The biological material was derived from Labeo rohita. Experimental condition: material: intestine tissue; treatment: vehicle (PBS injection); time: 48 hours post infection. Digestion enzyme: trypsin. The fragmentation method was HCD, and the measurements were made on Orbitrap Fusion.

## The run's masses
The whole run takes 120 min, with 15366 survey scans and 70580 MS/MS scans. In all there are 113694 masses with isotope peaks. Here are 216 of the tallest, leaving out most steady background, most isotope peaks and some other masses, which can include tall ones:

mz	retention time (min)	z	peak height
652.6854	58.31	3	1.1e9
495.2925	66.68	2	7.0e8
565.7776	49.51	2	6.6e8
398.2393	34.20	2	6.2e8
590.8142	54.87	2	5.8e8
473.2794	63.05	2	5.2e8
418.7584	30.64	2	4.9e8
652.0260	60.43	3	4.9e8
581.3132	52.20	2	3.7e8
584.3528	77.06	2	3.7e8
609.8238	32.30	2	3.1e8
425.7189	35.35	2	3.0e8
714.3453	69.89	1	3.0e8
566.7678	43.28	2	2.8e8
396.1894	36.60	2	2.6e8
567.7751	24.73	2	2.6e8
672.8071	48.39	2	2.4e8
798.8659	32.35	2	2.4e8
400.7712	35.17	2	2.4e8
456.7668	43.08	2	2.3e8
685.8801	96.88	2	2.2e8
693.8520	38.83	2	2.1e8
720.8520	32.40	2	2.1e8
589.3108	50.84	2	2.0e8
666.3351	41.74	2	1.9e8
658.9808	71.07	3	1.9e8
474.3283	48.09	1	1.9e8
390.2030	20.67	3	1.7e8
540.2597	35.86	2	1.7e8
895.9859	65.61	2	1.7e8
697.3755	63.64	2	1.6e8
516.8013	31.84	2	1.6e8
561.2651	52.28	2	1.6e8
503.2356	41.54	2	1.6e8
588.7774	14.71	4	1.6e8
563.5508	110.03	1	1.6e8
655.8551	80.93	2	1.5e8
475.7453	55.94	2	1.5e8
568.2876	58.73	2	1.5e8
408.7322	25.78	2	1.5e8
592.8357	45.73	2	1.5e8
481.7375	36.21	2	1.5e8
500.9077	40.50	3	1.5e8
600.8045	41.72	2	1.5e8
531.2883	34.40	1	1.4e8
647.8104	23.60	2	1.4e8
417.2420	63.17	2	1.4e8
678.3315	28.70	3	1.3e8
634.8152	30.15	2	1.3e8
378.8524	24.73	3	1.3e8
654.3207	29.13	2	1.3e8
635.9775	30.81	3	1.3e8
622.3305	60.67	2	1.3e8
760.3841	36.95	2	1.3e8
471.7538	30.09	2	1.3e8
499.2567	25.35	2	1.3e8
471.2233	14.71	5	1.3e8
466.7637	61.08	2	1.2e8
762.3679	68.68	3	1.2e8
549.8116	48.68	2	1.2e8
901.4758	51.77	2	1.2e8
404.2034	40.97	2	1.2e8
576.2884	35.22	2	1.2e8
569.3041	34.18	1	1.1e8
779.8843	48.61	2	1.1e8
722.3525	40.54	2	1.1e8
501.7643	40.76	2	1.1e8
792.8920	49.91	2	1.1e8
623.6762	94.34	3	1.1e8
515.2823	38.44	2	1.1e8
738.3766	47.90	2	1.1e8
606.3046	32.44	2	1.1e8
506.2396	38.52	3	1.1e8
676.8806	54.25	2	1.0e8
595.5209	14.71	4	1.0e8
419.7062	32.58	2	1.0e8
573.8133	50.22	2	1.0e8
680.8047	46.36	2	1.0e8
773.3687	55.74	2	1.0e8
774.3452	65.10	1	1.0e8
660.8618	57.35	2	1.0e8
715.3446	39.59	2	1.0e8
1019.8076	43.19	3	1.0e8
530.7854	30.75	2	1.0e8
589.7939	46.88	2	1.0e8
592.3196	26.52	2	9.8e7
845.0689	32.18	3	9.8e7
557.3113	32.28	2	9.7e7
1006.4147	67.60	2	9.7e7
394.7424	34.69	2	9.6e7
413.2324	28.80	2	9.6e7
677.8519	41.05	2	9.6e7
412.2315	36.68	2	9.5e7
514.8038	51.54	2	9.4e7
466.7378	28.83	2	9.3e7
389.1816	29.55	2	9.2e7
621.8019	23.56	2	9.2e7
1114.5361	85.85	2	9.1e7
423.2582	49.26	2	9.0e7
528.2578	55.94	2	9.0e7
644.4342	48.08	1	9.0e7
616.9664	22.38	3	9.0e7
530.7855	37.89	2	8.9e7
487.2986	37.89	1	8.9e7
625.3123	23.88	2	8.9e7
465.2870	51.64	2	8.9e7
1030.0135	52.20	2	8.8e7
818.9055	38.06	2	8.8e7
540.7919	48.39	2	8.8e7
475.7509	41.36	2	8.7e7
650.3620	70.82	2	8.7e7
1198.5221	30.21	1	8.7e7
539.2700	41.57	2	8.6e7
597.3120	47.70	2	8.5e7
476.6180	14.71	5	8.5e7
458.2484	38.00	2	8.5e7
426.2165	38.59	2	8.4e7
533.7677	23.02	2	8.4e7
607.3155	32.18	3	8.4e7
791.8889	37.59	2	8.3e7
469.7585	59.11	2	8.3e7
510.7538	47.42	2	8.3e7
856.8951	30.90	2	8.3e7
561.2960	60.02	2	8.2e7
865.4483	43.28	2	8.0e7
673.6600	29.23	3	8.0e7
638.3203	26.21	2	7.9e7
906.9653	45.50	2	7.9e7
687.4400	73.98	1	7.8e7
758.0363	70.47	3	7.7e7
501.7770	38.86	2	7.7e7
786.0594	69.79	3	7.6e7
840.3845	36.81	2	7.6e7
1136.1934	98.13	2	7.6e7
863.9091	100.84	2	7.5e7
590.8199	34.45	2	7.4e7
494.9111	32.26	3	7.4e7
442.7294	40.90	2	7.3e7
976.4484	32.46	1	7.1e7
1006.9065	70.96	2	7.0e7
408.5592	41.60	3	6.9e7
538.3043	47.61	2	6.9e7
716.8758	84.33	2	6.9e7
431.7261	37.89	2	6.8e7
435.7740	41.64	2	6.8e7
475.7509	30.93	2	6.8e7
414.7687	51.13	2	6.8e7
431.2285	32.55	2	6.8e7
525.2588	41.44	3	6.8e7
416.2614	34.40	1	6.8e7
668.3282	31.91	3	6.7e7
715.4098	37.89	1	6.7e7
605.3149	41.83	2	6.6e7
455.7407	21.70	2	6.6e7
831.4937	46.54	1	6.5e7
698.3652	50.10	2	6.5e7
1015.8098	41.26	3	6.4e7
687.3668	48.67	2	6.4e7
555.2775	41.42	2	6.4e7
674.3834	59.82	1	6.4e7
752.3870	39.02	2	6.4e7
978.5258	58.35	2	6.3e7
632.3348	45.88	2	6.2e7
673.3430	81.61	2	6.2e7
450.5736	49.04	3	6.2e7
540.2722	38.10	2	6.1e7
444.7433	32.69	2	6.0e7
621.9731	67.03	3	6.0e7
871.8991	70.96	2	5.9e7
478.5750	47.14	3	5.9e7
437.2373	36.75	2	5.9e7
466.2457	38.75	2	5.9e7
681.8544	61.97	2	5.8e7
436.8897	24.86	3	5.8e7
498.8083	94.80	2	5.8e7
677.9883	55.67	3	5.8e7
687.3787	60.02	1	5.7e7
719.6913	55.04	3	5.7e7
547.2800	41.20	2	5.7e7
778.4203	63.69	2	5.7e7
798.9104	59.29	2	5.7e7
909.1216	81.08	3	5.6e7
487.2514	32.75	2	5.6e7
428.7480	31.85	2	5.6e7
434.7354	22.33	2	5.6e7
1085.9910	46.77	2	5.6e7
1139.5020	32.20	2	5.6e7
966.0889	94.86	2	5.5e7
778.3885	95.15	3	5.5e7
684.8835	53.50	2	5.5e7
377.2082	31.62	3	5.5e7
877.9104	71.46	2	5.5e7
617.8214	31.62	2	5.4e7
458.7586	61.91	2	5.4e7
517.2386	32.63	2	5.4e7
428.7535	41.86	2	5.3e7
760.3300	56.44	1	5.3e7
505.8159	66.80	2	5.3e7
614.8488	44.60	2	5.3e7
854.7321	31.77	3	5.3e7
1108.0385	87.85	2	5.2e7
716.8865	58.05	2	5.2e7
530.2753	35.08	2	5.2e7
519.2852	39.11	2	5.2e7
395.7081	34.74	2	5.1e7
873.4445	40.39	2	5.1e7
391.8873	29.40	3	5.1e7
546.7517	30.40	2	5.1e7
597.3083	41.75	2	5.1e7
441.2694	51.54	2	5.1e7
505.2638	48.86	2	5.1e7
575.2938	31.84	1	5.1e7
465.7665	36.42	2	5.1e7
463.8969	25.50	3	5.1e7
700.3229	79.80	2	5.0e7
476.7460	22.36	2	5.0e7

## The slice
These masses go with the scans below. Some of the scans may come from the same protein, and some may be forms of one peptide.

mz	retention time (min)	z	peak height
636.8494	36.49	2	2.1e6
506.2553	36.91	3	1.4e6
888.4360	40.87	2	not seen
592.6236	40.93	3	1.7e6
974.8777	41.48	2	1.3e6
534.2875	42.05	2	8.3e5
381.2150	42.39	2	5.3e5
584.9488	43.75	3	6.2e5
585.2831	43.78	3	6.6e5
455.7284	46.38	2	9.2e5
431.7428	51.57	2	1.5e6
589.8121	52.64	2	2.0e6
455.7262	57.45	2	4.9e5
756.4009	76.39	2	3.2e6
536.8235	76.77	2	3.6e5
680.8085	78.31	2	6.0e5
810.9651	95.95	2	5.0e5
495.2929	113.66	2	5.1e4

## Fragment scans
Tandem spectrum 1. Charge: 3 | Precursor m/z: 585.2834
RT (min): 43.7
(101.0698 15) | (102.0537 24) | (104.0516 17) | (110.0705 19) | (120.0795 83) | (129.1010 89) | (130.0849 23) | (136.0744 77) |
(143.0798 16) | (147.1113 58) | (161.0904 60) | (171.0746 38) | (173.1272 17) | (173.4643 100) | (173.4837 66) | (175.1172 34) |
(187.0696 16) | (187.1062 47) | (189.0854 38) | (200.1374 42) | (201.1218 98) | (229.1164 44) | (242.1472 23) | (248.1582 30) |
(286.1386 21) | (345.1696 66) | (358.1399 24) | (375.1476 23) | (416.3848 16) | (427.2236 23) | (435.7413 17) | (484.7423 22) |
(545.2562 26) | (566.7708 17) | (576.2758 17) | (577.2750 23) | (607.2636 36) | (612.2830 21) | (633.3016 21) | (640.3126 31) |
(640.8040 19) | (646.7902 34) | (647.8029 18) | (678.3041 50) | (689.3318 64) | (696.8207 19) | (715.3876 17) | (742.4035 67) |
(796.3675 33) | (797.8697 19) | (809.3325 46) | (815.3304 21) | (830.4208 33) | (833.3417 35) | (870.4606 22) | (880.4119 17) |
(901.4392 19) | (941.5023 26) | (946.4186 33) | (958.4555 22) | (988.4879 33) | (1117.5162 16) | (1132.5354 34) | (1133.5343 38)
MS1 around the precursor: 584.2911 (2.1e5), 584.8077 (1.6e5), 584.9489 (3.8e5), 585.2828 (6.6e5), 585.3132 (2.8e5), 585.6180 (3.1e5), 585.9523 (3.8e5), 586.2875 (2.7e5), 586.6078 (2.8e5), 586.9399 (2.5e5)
Peak assignments:
| m/z | ion |
|---|---|
| 147.1113 | y1 +K |
| 715.3876 | y6 |
| 830.4208 | y7 +D |
| 988.4879 | y9 +SA |
| 1132.5354 | y11 +GS |
| 566.7708 | y11^2+ |
| 640.3126 | y12^2+ +F |
| 189.0854 | b2 +TS |
| 375.1476 | b4 +AD |
| 678.3041 | b7 +VFG |
| 129.1010 | y1-H2O |
| 130.0849 | y1-NH3 |
| 171.0746 | b2-H2O |
| 161.0904 | a2 |
| 286.1386 | int ADV |
| 102.0537 | imm E |
| 120.0795 | imm F |
| 1133.5343 | y11 iso1 |
Top candidate: TSADVFGSSADEPDVKK at M+1
Posterior probability: 99%
Protein: X-ray repair cross-complementing 5 (ROHU_008204, A0A498MAX0)

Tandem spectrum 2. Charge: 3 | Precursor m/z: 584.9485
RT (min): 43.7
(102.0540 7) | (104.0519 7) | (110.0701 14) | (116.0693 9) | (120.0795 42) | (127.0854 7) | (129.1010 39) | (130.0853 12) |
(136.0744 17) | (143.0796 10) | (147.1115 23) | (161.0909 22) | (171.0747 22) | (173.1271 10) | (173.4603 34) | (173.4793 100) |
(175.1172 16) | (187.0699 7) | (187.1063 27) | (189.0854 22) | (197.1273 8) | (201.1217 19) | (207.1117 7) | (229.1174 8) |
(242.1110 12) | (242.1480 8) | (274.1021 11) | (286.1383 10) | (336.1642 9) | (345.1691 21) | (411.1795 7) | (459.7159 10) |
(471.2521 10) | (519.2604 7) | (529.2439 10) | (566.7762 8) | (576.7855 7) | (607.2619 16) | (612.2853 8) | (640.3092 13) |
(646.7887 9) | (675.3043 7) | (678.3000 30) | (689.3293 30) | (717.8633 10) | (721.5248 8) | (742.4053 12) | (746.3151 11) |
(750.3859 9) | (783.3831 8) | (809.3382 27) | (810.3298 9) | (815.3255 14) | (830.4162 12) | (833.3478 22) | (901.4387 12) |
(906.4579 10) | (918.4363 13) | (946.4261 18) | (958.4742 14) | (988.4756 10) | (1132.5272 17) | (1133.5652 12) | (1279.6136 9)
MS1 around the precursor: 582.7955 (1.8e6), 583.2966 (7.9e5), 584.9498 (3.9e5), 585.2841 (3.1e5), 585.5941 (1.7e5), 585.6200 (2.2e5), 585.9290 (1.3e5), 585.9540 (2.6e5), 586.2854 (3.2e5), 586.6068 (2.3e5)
Peak assignments:
| m/z | ion |
|---|---|
| 147.1115 | y1 +K |
| 830.4162 | y7 |
| 901.4387 | y8 +A |
| 988.4756 | y9 +S |
| 1132.5272 | y11 +GS |
| 566.7762 | y11^2+ |
| 1279.6136 | y12 +F |
| 640.3092 | y12^2+ |
| 189.0854 | b2 +TS |
| 678.3000 | b7 |
| 129.1010 | y1-H2O |
| 130.0853 | y1-NH3 |
| 171.0747 | b2-H2O |
| 242.1110 | b3-H2O |
| 161.0909 | a2 |
| 274.1021 | int SAD |
| 286.1383 | int ADV |
| 102.0540 | imm E |
| 120.0795 | imm F |
Top candidate: TSADVFGSSADEPDVKK
Posterior probability: 90%
Protein: X-ray repair cross-complementing 5 (ROHU_008204, A0A498MAX0)

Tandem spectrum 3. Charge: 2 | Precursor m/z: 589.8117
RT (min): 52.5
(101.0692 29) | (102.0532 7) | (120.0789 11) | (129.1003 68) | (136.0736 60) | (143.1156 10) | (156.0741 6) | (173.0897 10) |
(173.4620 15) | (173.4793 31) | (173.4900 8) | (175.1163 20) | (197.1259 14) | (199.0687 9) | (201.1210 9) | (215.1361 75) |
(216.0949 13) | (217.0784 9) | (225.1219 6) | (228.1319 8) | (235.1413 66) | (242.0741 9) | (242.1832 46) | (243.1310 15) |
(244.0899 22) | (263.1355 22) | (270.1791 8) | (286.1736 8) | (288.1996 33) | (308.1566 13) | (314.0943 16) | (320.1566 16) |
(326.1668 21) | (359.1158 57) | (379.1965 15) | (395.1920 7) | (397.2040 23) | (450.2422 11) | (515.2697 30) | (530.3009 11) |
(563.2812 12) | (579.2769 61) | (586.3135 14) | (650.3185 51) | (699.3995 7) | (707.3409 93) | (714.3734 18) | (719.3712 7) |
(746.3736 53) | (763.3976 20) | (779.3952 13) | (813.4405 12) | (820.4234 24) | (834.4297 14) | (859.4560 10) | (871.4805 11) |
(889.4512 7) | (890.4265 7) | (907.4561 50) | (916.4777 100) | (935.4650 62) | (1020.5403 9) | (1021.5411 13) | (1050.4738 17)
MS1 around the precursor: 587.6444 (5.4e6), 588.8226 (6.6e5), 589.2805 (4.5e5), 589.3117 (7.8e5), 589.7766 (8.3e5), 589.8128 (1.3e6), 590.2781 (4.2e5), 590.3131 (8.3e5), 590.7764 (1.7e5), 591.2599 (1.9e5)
Peak assignments:
| m/z | ion |
|---|---|
| 175.1163 | y1 +R |
| 530.3009 | y4 +LQN |
| 746.3736 | y6 +SE |
| 859.4560 | y7 +I |
| 916.4777 | y8 +G |
| 263.1355 | b2 +YV |
| 320.1566 | b3 +G |
| 235.1413 | a2 |
| 270.1791 | int VGI |
| 101.0692 | imm Q |
| 102.0532 | imm E |
| 136.0736 | imm Y |
Top candidate: YVGISELQNR
Posterior probability: 90%
Protein: Complement C3-like protein (ROHU_021249, A0A498N260)
Probably mixed in: EITALAPSTM(+15.99)K, charge 2, m/z 589.31; its peaks: b2 243.1310, y3 395.1920, y5 579.2769, y7 763.3976, y8 834.4297

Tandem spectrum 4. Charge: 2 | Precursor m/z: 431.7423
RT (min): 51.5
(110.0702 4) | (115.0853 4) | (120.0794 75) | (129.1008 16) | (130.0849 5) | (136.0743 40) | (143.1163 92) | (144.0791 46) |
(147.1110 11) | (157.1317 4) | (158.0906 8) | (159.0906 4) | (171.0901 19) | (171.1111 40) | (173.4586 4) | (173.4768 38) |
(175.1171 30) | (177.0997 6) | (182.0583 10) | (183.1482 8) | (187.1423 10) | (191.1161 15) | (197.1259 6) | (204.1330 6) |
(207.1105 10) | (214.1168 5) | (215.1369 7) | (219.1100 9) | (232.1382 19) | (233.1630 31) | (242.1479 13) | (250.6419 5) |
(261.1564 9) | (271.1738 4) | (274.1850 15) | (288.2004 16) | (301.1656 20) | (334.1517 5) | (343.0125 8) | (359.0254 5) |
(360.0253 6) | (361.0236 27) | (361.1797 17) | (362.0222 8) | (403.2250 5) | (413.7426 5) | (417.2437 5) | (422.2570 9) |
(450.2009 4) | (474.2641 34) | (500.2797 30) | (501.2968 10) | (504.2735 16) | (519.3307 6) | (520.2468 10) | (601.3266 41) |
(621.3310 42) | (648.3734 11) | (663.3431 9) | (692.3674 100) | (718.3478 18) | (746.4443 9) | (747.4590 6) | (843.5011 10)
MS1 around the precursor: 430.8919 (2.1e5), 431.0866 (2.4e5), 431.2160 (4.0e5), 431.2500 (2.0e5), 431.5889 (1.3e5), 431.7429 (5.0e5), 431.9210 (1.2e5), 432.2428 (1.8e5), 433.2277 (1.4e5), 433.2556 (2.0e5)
Peak assignments:
| m/z | ion |
|---|---|
| 175.1171 | y1 +R |
| 232.1382 | y2 +G |
| 361.1797 | y3 +E |
| 474.2641 | y4 +L |
| 621.3310 | y5 +F |
| 692.3674 | y6 +A |
| 171.1111 | b2 +AV |
| 242.1479 | b3 +A |
| 158.0906 | y1-NH3 |
| 143.1163 | a2 |
| 191.1161 | int AF-CO |
| 219.1100 | int AF |
| 233.1630 | int FL-CO |
| 261.1564 | int FL |
| 120.0794 | imm F |
Top candidate: AVAFLEGR
Posterior probability: 99%
Protein: Complement C3-like protein (ROHU_021249, A0A498N260)

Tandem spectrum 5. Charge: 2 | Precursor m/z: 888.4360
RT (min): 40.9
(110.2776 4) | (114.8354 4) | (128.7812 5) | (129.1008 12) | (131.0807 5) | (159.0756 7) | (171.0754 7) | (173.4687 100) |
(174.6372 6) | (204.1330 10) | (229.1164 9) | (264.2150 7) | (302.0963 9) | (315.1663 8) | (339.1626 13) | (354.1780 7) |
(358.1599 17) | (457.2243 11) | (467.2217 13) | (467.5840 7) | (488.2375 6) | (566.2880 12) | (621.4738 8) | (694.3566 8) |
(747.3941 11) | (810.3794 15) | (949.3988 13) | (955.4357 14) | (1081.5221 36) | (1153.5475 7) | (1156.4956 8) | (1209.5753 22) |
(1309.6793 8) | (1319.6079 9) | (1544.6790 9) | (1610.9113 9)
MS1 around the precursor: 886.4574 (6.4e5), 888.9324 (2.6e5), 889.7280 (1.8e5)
Peak assignments:
| m/z | ion |
|---|---|
| 204.1330 | y2 +GK |
| 949.3988 | y9 |
| 1319.6079 | y12 +LKE |
| 229.1164 | b2 +VE |
| 358.1599 | b3 +E |
| 457.2243 | b4 +V |
| 129.1008 | y1-H2O |
| 315.1663 | y3-H2O |
Top candidate: VEEVLKEGTDEDVEGK
Posterior probability: 90%
Protein: Complement C3-like protein (ROHU_021249, A0A498N260)

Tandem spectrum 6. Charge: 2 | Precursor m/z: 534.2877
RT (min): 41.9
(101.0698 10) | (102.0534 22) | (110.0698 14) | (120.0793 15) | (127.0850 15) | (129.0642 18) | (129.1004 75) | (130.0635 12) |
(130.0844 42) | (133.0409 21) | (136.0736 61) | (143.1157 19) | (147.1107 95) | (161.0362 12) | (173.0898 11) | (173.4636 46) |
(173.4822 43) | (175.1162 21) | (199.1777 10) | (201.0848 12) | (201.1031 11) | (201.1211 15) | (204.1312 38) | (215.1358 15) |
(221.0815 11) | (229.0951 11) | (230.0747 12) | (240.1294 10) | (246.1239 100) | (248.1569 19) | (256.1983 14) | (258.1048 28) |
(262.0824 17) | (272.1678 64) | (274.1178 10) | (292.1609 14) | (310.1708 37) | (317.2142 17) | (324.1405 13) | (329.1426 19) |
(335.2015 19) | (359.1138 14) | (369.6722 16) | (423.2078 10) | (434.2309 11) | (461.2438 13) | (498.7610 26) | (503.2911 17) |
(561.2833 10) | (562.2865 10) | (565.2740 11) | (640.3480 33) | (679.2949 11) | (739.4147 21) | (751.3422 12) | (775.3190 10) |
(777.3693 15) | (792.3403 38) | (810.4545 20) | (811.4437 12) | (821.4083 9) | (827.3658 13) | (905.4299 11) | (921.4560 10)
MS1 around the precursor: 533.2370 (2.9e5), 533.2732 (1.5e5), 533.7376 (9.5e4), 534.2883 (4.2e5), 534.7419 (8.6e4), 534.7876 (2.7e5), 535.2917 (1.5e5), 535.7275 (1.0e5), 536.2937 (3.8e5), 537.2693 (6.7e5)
Peak assignments:
| m/z | ion |
|---|---|
| 147.1107 | y1 +K |
| 204.1312 | y2 +G |
| 317.2142 | y3 +L |
| 503.2911 | y4 +W |
| 640.3480 | y5 +H |
| 739.4147 | y6 +V |
| 810.4545 | y7 +A |
| 498.7610 | y9^2+ +GE |
| 129.0642 | b2 +AG |
| 258.1048 | b3 +E |
| 329.1426 | b4 +A |
| 751.3422 | b7 +VHW |
| 129.1004 | y1-H2O |
| 130.0844 | y1-NH3 |
| 461.2438 | y8-H2O^2+ |
| 101.0698 | a2 |
| 423.2078 | int VHW |
| 102.0534 | imm E |
| 110.0698 | imm H |
Top candidate: AGEAVHWLGK
Posterior probability: 99%
Protein: Complement C3-like protein (ROHU_021249, A0A498N260)

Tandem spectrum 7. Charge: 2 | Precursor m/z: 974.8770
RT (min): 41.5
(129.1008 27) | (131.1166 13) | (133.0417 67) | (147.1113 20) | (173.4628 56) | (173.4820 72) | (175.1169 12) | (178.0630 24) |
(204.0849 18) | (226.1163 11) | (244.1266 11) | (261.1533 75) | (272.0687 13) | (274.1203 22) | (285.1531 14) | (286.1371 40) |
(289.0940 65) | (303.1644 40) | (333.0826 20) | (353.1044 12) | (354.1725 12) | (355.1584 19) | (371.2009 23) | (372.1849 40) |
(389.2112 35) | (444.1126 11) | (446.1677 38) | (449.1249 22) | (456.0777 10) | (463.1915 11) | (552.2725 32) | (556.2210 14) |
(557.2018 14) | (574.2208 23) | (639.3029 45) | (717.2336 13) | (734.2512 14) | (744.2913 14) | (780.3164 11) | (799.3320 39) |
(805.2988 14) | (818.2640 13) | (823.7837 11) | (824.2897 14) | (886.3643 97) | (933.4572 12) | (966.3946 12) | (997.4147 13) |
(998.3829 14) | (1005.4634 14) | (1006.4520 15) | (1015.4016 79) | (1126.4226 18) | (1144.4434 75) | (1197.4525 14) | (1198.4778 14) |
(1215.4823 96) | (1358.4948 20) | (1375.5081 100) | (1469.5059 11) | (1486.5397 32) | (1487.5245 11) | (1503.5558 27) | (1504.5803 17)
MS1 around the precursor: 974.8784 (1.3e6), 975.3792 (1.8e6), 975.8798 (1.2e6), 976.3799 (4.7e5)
Peak assignments:
| m/z | ion |
|---|---|
| 147.1113 | y1 +K |
| 261.1533 | y2 +N |
| 389.2112 | y3 +Q |
| 552.2725 | y4 +Y |
| 639.3029 | y5 +S |
| 799.3320 | y6 +C(+57.02) |
| 886.3643 | y7 +S |
| 1015.4016 | y8 +E |
| 1144.4434 | y9 +E |
| 1215.4823 | y10 +A |
| 1375.5081 | y11 +C(+57.02) |
| 1503.5558 | y12 +Q |
| 286.1371 | b3 +GDL |
| 446.1677 | b4 +C(+57.02) |
| 574.2208 | b5 +Q |
| 734.2512 | b6 +C(+57.02) |
| 129.1008 | y1-H2O |
| 244.1266 | y2-NH3 |
| 371.2009 | y3-H2O |
| 372.1849 | y3-NH3 |
| 998.3829 | y8-NH3 |
| 1358.4948 | y11-NH3 |
| 1486.5397 | y12-NH3 |
| 823.7837 | y13-NH3^2+ |
| 557.2018 | b5-NH3 |
| 274.1203 | int LC(+57.02) |
| 289.0940 | int C(+57.02)Q |
| 449.1249 | int C(+57.02)QC(+57.02) |
| 133.0417 | imm C(cam) |
| 824.2897 | y13-NH3^2+ iso1 |
Top candidate: GDLC(+57.02)QC(+57.02)AEESC(+57.02)SYQNK
Posterior probability: 99%
Protein: Complement C3-like protein (ROHU_021249, A0A498N260)

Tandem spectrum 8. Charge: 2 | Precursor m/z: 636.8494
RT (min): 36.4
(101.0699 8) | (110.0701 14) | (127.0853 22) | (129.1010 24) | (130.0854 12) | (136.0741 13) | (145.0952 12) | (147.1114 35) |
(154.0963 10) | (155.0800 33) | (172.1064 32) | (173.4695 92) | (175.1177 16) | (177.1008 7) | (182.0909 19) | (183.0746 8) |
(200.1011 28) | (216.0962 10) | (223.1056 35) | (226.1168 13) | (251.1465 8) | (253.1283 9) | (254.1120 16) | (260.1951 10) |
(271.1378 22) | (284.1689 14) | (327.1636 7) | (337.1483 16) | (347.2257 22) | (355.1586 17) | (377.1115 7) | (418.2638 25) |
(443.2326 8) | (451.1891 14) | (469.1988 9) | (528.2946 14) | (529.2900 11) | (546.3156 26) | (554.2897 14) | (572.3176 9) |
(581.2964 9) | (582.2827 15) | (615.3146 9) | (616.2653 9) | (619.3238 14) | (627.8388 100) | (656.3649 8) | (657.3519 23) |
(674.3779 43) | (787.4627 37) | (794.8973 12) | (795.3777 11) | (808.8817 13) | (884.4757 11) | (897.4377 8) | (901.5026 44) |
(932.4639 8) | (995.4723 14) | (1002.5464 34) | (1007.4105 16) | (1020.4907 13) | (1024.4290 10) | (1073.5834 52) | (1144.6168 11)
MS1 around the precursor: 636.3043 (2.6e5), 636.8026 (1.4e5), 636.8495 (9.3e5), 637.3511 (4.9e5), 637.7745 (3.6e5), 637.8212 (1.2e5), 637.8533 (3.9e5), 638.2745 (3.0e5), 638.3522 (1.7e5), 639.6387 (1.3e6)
Peak assignments:
| m/z | ion |
|---|---|
| 147.1114 | y1 +K |
| 260.1951 | y2 +L |
| 347.2257 | y3 +S |
| 418.2638 | y4 +A |
| 546.3156 | y5 +Q |
| 674.3779 | y6 +Q |
| 787.4627 | y7 +L |
| 901.5026 | y8 +N |
| 1002.5464 | y9 +T |
| 1073.5834 | y10 +A |
| 1144.6168 | y11 +A |
| 200.1011 | b2 +QA |
| 271.1378 | b3 +A |
| 129.1010 | y1-H2O |
| 130.0854 | y1-NH3 |
| 529.2900 | y5-NH3 |
| 656.3649 | y6-H2O |
| 657.3519 | y6-NH3 |
| 884.4757 | y8-NH3 |
| 528.2946 | y10-H2O^2+ |
| 182.0909 | b2-H2O |
| 183.0746 | b2-NH3 |
| 253.1283 | b3-H2O |
| 254.1120 | b3-NH3 |
| 355.1586 | b4-NH3 |
| 469.1988 | b5-NH3 |
| 581.2964 | b6-H2O |
| 582.2827 | b6-NH3 |
| 995.4723 | b10-H2O |
| 101.0699 | a1 |
| 172.1064 | a2 |
| 627.8388 | parent-H2O^2+ |
| 216.0962 | int TN |
Top candidate: QAATNLQQASLK
Posterior probability: 99%
Protein: Stress-70 protein, mitochondrial (ROHU_006005, A0A498N369)

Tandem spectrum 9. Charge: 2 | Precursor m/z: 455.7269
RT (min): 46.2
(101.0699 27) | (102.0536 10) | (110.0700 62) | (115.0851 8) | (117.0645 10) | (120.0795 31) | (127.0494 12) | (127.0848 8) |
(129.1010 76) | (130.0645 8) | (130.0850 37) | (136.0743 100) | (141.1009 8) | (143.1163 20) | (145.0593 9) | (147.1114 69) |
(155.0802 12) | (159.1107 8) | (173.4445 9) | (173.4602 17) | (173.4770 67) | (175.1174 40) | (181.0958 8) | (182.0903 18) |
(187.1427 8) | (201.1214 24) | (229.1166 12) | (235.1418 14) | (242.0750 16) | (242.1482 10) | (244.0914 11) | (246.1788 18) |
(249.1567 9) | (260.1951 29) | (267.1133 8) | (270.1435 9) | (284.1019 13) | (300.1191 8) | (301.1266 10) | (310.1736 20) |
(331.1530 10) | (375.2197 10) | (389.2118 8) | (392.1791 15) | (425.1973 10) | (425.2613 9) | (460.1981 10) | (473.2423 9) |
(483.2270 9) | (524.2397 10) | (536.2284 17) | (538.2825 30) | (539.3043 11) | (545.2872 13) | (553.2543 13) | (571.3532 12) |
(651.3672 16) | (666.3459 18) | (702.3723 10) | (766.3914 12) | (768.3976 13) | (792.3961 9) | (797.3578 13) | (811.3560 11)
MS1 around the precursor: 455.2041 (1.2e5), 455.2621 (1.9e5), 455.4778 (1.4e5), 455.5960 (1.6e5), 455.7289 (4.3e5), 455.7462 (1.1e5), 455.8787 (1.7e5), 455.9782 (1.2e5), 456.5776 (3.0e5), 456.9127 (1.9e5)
Peak assignments:
| m/z | ion |
|---|---|
| 147.1114 | y1 +K |
| 260.1951 | y2 +L |
| 375.2197 | y3 +D |
| 538.2825 | y4 +Y |
| 651.3672 | y5 +I |
| 766.3914 | y6 +D |
| 145.0593 | b2 +GS |
| 536.2284 | b5 +DIY |
| 129.1010 | y1-H2O |
| 130.0850 | y1-NH3 |
| 127.0494 | b2-H2O |
| 242.0750 | b3-H2O |
| 117.0645 | a2 |
| 392.1791 | int DIY |
| 136.0743 | imm Y |
Top candidate: GSDIYDLK
Posterior probability: 90%
Protein: Complement C3-like protein (ROHU_021249, A0A498N260)

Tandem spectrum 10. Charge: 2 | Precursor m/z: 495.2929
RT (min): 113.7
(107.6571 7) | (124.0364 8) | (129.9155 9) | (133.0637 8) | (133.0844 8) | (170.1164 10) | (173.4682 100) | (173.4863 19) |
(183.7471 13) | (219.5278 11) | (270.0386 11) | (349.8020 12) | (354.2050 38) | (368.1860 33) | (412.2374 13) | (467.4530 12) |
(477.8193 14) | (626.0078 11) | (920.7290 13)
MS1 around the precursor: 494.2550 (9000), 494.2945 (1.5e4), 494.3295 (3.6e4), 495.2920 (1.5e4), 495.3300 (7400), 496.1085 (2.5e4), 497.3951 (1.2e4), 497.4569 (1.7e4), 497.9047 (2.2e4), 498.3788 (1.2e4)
Peak assignments: none made
Top candidate: none found

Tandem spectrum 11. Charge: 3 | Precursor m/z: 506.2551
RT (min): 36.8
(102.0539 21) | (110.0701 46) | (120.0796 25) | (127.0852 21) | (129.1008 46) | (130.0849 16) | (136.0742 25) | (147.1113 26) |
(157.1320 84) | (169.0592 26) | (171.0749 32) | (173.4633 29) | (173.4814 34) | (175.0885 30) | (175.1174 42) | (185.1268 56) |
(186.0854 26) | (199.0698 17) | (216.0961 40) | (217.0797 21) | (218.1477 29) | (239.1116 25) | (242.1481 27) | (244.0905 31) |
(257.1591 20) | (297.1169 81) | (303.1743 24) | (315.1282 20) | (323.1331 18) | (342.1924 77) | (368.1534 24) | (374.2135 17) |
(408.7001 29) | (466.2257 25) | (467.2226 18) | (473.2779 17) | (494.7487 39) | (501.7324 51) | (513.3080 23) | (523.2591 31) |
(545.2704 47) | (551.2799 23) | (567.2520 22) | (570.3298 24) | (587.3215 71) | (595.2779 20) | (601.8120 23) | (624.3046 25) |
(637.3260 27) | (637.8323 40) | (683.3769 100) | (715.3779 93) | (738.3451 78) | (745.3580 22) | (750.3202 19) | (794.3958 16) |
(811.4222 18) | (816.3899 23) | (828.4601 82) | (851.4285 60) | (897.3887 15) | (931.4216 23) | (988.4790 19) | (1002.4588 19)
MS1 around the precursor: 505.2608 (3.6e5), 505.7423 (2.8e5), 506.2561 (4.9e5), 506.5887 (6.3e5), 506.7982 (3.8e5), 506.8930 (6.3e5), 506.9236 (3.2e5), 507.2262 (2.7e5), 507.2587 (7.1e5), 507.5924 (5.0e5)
Peak assignments:
| m/z | ion |
|---|---|
| 175.1174 | y1 +R |
| 303.1743 | y2 +Q |
| 523.2591 | y4 +GY |
| 624.3046 | y5 +T |
| 738.3451 | y6 +N |
| 851.4285 | y7 +I |
| 988.4790 | y8 +H |
| 494.7487 | y8^2+ |
| 545.2704 | y9^2+ +T |
| 601.8120 | y10^2+ +I |
| 637.3260 | y11^2+ +A |
| 244.0905 | b2 +NE |
| 315.1282 | b3 +A |
| 297.1169 | b3-H2O |
| 216.0961 | a2 |
| 102.0539 | imm E |
| 110.0701 | imm H |
| 136.0742 | imm Y |
| 637.8323 | y11^2+ iso1 |
Top candidate: NEAITHINTGYQR
Posterior probability: 99%
Protein: Complement C3-like protein (ROHU_021249, A0A498N260)

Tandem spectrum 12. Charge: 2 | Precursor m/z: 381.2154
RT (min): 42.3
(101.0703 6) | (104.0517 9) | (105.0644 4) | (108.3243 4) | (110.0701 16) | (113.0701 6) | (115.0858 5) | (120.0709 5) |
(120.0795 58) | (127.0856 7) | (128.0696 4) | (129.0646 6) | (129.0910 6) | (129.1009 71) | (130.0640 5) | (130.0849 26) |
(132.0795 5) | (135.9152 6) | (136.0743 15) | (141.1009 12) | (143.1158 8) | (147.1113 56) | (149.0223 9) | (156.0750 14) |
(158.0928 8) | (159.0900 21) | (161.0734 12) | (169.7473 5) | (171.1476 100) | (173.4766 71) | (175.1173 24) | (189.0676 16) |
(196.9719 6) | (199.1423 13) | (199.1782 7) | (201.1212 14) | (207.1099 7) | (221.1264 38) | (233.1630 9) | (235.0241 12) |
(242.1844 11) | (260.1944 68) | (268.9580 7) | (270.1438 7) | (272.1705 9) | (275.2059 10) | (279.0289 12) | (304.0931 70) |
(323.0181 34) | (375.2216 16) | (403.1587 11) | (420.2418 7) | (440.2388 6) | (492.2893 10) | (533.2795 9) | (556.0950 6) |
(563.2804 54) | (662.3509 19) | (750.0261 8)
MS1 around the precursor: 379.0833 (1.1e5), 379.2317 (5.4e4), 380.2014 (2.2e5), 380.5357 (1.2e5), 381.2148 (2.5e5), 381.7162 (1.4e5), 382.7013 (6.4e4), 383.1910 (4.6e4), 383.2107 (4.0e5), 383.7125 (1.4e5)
Peak assignments:
| m/z | ion |
|---|---|
| 147.1113 | y1 +K |
| 260.1944 | y2 +L |
| 375.2216 | y3 +D |
| 563.2804 | y5 +GM |
| 662.3509 | y6 +V |
| 199.1423 | b2 +VV |
| 129.1009 | y1-H2O |
| 130.0849 | y1-NH3 |
| 242.1844 | y2-H2O |
| 171.1476 | a2 |
| 304.0931 | int GMD |
| 403.1587 | int VGMD |
| 104.0517 | imm M |
Top candidate: VVGMDLK
Posterior probability: 99%
Protein: Complement C3-like protein (ROHU_021249, A0A498N260)

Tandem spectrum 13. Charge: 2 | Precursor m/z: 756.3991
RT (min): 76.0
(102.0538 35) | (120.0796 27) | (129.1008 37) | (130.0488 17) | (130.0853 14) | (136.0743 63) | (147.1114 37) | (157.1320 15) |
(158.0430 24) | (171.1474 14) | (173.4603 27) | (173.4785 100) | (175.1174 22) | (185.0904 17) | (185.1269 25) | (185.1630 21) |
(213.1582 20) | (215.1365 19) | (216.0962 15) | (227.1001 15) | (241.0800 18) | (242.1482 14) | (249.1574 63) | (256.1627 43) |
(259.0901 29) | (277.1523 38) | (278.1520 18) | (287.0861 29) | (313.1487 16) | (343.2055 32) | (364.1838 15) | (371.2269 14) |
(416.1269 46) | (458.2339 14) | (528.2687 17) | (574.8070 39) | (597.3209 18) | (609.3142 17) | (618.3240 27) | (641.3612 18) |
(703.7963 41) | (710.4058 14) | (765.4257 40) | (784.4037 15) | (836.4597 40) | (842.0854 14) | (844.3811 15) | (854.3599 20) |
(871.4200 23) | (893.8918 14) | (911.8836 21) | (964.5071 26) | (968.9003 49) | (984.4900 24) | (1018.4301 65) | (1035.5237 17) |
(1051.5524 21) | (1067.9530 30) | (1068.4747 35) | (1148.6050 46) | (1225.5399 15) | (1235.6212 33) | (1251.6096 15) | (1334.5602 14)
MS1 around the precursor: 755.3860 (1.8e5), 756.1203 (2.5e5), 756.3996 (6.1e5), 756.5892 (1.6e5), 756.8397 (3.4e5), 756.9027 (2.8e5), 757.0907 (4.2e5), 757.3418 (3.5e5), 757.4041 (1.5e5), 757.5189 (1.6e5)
Peak assignments:
| m/z | ion |
|---|---|
| 147.1114 | y1 +K |
| 278.1520 | y2 +M |
| 765.4257 | y7 |
| 836.4597 | y8 +A |
| 1051.5524 | y10 +SQ |
| 1148.6050 | y11 +P |
| 574.8070 | y11^2+ |
| 618.3240 | y12^2+ +S |
| 277.1523 | b2 +LY |
| 364.1838 | b3 +S |
| 129.1008 | y1-H2O |
| 130.0853 | y1-NH3 |
| 609.3142 | y12-H2O^2+ |
| 249.1574 | a2 |
| 313.1487 | int PSQ |
| 120.0796 | imm F |
| 136.0743 | imm Y |
Top candidate: LYSPSQAGAFVLMK
Posterior probability: 99%
Protein: Stress-70 protein, mitochondrial (ROHU_006005, A0A498N369)
Probably mixed in: KIEPELQDDAEVNSHDSSTNGLISFFK, charge 4, m/z 755.87; its peaks: b3 371.2269, b5 597.3209, y5 641.3612, b6 710.4058

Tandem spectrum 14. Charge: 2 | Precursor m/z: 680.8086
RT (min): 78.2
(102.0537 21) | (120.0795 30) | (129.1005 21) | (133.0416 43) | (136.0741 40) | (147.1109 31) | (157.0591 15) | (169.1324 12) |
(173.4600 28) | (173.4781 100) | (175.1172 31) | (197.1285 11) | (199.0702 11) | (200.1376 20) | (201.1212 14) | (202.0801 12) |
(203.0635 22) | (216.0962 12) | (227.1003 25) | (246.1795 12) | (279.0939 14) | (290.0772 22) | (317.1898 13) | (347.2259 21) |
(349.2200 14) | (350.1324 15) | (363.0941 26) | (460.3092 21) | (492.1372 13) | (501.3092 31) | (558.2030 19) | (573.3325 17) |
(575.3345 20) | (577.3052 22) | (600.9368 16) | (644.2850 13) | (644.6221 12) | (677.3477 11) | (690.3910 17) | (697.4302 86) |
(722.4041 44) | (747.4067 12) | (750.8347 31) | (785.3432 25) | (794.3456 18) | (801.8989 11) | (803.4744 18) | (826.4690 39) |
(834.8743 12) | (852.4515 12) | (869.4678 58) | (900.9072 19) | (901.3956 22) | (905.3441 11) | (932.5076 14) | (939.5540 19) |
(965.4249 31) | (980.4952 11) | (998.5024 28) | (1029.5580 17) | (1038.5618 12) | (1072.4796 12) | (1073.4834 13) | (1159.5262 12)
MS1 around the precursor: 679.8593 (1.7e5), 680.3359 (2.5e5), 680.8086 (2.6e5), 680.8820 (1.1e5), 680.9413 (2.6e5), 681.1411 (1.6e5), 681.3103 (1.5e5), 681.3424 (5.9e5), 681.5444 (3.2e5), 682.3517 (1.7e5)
Peak assignments:
| m/z | ion |
|---|---|
| 147.1109 | y1 +K |
| 246.1795 | y2 +V |
| 347.2259 | y3 +T |
| 460.3092 | y4 +L |
| 575.3345 | y5 +D |
| 722.4041 | y6 +F |
| 869.4678 | y7 +F |
| 998.5024 | y8 +E |
| 203.0635 | b2 +SD |
| 363.0941 | b3 +C(+57.02) |
| 492.1372 | b4 +E |
| 129.1005 | y1-H2O |
| 852.4515 | y7-NH3 |
| 980.4952 | y8-H2O |
| 102.0537 | imm E |
| 120.0795 | imm F |
| 133.0416 | imm C(cam) |
Top candidate: SDC(+57.02)EFFDLTVK
Posterior probability: 99%
Protein: Complement C3-like protein (ROHU_021249, A0A498N260)

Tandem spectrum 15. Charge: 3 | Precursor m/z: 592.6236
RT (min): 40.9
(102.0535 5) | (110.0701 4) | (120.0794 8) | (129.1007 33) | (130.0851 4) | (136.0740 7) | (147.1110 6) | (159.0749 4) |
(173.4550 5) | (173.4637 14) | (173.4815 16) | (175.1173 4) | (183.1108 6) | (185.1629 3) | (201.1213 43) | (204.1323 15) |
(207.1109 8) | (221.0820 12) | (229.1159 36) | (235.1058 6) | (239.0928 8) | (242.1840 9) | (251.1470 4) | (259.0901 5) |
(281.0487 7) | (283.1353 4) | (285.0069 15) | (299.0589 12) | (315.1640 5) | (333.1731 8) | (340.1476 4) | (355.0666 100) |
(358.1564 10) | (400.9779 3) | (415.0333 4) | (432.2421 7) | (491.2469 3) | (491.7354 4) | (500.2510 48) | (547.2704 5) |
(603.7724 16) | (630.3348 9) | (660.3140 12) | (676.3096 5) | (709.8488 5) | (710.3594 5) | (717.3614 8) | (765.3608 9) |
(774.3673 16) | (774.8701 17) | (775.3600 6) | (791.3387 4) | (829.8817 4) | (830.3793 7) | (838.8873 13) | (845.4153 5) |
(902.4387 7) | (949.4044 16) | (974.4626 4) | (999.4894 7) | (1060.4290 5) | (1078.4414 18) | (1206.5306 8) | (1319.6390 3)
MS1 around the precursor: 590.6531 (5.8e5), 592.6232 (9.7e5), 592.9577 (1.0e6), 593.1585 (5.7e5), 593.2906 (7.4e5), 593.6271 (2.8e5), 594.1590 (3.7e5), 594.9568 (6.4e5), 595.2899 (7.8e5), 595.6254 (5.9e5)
Same neutral mass as scan 5, in a different charge state and at about the same time. The peaks in common include that scan's b2, b3, y2 and y9.
Peak assignments:
| m/z | ion |
|---|---|
| 147.1110 | y1 +K |
| 204.1323 | y2 +G |
| 333.1731 | y3 +E |
| 432.2421 | y4 +V |
| 547.2704 | y5 +D |
| 676.3096 | y6 +E |
| 791.3387 | y7 +D |
| 949.4044 | y9 +GT |
| 1078.4414 | y10 +E |
| 1206.5306 | y11 +K |
| 603.7724 | y11^2+ |
| 660.3140 | y12^2+ +L |
| 709.8488 | y13^2+ +V |
| 774.3673 | y14^2+ +E |
| 838.8873 | y15^2+ +E |
| 229.1159 | b2 +VE |
| 358.1564 | b3 +E |
| 129.1007 | y1-H2O |
| 130.0851 | y1-NH3 |
| 315.1640 | y3-H2O |
| 1060.4290 | y10-H2O |
| 765.3608 | y14-H2O^2+ |
| 829.8817 | y15-H2O^2+ |
| 830.3793 | y15-NH3^2+ |
| 340.1476 | b3-H2O |
| 201.1213 | a2 |
| 102.0535 | imm E |
| 774.8701 | y14^2+ iso1 |
Top candidate: VEEVLKEGTDEDVEGK
Posterior probability: 99%
Protein: Complement C3-like protein (ROHU_021249, A0A498N260)

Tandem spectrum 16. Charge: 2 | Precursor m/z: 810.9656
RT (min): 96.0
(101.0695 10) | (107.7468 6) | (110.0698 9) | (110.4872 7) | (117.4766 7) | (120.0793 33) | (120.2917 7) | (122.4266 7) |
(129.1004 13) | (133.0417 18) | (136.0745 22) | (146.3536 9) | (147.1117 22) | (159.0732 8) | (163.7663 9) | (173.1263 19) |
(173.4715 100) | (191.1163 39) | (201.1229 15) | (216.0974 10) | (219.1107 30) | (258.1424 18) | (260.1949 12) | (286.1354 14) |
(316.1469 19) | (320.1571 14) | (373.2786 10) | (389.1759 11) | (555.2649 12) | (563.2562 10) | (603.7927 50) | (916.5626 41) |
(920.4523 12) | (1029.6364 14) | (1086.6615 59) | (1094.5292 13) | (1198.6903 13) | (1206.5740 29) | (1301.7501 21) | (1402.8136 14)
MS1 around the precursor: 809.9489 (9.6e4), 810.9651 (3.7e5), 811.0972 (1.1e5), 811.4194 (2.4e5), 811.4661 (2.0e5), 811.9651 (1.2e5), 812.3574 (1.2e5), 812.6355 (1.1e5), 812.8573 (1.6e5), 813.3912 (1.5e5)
Peak assignments:
| m/z | ion |
|---|---|
| 147.1117 | y1 +K |
| 260.1949 | y2 +L |
| 373.2786 | y3 +L |
| 916.5626 | y8 |
| 1029.6364 | y9 +L |
| 1086.6615 | y10 +G |
| 1301.7501 | y12 +SQ |
| 1402.8136 | y13 +T |
| 219.1107 | b2 +AF |
| 320.1571 | b3 +T |
| 129.1004 | y1-H2O |
| 389.1759 | b4-H2O |
| 191.1163 | a2 |
| 173.1263 | int LS-CO |
| 201.1229 | int LS |
| 216.0974 | int SQ |
| 258.1424 | int GLS |
| 101.0695 | imm Q |
| 120.0793 | imm F |
Top candidate: AFTSQGLSELTLLLK
Posterior probability: 99%
Protein: a variant or close relative of Histone-binding RBBP4 (ROHU_006765, A0A498MLJ2)

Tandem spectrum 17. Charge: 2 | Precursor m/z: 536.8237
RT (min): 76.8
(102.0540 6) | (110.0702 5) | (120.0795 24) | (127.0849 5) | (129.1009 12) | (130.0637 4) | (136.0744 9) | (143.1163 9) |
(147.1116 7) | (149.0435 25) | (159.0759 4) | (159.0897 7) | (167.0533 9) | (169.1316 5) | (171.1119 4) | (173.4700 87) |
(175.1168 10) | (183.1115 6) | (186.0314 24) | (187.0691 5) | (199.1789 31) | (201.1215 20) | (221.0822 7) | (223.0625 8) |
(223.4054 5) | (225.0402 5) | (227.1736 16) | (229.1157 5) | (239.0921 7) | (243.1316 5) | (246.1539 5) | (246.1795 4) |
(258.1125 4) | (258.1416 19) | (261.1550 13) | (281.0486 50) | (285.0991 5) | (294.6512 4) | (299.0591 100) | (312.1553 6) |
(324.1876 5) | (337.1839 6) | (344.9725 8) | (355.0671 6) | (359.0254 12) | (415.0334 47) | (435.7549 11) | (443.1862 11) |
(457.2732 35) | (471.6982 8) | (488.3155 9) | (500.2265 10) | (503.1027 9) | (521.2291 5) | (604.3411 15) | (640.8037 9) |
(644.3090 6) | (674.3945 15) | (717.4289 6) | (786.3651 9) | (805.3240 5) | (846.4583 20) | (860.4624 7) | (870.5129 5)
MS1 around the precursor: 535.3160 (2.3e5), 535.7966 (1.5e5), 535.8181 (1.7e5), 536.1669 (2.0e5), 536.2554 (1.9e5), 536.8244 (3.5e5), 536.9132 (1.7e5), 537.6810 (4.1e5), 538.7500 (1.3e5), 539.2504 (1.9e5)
Peak assignments:
| m/z | ion |
|---|---|
| 147.1116 | y1 +K |
| 261.1550 | y2 +N |
| 457.2732 | y4 +PV |
| 604.3411 | y5 +F |
| 717.4289 | y6 +L |
| 846.4583 | y7 +E |
| 227.1736 | b2 +LL |
| 129.1009 | y1-H2O |
| 199.1789 | a2 |
| 102.0540 | imm E |
| 120.0795 | imm F |
Top candidate: LLELFPVNK
Posterior probability: 99%
Protein: Histone-binding RBBP4 (ROHU_006765, A0A498MLJ2)

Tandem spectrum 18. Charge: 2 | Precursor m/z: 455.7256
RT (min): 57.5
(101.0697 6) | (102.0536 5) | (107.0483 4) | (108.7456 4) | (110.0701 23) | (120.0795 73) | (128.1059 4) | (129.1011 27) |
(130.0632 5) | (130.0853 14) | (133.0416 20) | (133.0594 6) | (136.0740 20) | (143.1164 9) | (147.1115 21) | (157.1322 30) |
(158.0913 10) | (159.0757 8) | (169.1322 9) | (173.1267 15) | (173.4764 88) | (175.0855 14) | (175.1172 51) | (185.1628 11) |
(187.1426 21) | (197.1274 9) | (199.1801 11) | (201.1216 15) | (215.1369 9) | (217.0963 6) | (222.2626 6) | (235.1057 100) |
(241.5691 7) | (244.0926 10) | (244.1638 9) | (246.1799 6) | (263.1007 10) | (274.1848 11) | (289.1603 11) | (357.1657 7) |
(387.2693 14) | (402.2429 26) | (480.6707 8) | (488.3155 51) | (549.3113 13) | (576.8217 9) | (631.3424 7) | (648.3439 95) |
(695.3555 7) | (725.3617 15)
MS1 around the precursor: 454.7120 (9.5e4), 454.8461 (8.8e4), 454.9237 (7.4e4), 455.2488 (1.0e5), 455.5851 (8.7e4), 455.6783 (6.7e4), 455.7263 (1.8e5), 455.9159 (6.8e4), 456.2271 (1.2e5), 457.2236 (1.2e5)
Peak assignments:
| m/z | ion |
|---|---|
| 175.1172 | y1 +R |
| 274.1848 | y2 +V |
| 387.2693 | y3 +L |
| 488.3155 | y4 +T |
| 648.3439 | y5 +C(+57.02) |
| 263.1007 | b2 +DF |
| 158.0913 | y1-NH3 |
| 235.1057 | a2 |
| 187.1426 | int TL-CO |
| 197.1274 | int TL-H2O |
| 215.1369 | int TL |
| 120.0795 | imm F |
| 133.0416 | imm C(cam) |
Top candidate: DFC(+57.02)TLVR
Posterior probability: 90%
Protein: X-ray repair cross-complementing 5 (ROHU_008204, A0A498MAX0)

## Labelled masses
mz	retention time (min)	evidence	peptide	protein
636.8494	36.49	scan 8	QAATNLQQASLK	Stress-70 protein, mitochondrial (A0A498N369)
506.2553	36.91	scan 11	NEAITHINTGYQR	Complement C3-like protein (A0A498N260)
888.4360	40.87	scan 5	VEEVLKEGTDEDVEGK	Complement C3-like protein (A0A498N260)
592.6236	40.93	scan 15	VEEVLKEGTDEDVEGK	Complement C3-like protein (A0A498N260)
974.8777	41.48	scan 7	GDLC(+57.02)QC(+57.02)AEESC(+57.02)SYQNK	Complement C3-like protein (A0A498N260)
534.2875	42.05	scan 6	AGEAVHWLGK	Complement C3-like protein (A0A498N260)
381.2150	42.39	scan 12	VVGMDLK	Complement C3-like protein (A0A498N260)
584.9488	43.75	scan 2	TSADVFGSSADEPDVKK	X-ray repair cross-complementing 5 (A0A498MAX0)
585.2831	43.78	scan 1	TSADVFGSSADEPDVKK at M+1	X-ray repair cross-complementing 5 (A0A498MAX0)
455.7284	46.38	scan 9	GSDIYDLK	Complement C3-like protein (A0A498N260)
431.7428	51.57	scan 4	AVAFLEGR	Complement C3-like protein (A0A498N260)
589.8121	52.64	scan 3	YVGISELQNR	Complement C3-like protein (A0A498N260)
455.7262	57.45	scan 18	DFC(+57.02)TLVR	X-ray repair cross-complementing 5 (A0A498MAX0)
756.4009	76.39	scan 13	LYSPSQAGAFVLMK	Stress-70 protein, mitochondrial (A0A498N369)
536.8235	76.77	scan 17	LLELFPVNK	Histone-binding RBBP4 (A0A498MLJ2)
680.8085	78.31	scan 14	SDC(+57.02)EFFDLTVK	Complement C3-like protein (A0A498N260)
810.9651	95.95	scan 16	AFTSQGLSELTLLLK	a variant or close relative of Histone-binding RBBP4 (A0A498MLJ2)
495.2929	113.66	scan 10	no label	-

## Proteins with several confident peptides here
- Scans 1, 2 and 18: 2 peptides of X-ray repair cross-complementing 5 (ROHU_008204, A0A498MAX0). These scans cover residues 46-62 and 92-98 of its 227 residues.
- Scans 3, 4, 5, 6, 7, 9, 11, 12, 14 and 15: 9 peptides of Complement C3-like protein (ROHU_021249, A0A498N260). These scans cover residues 940-952, 1066-1073, 1143-1152, 1250-1260, 1412-1427, 1452-1458, 1460-1483 and 1549-1558 of its 1566 residues.
- Scans 8 and 13: 2 peptides of Stress-70 protein, mitochondrial (ROHU_006005, A0A498N369). These scans cover residues 169-182 and 644-655 of its 690 residues.
- Scans 16 and 17: 2 peptides of Histone-binding RBBP4 (ROHU_006765, A0A498MLJ2) or of its close relatives.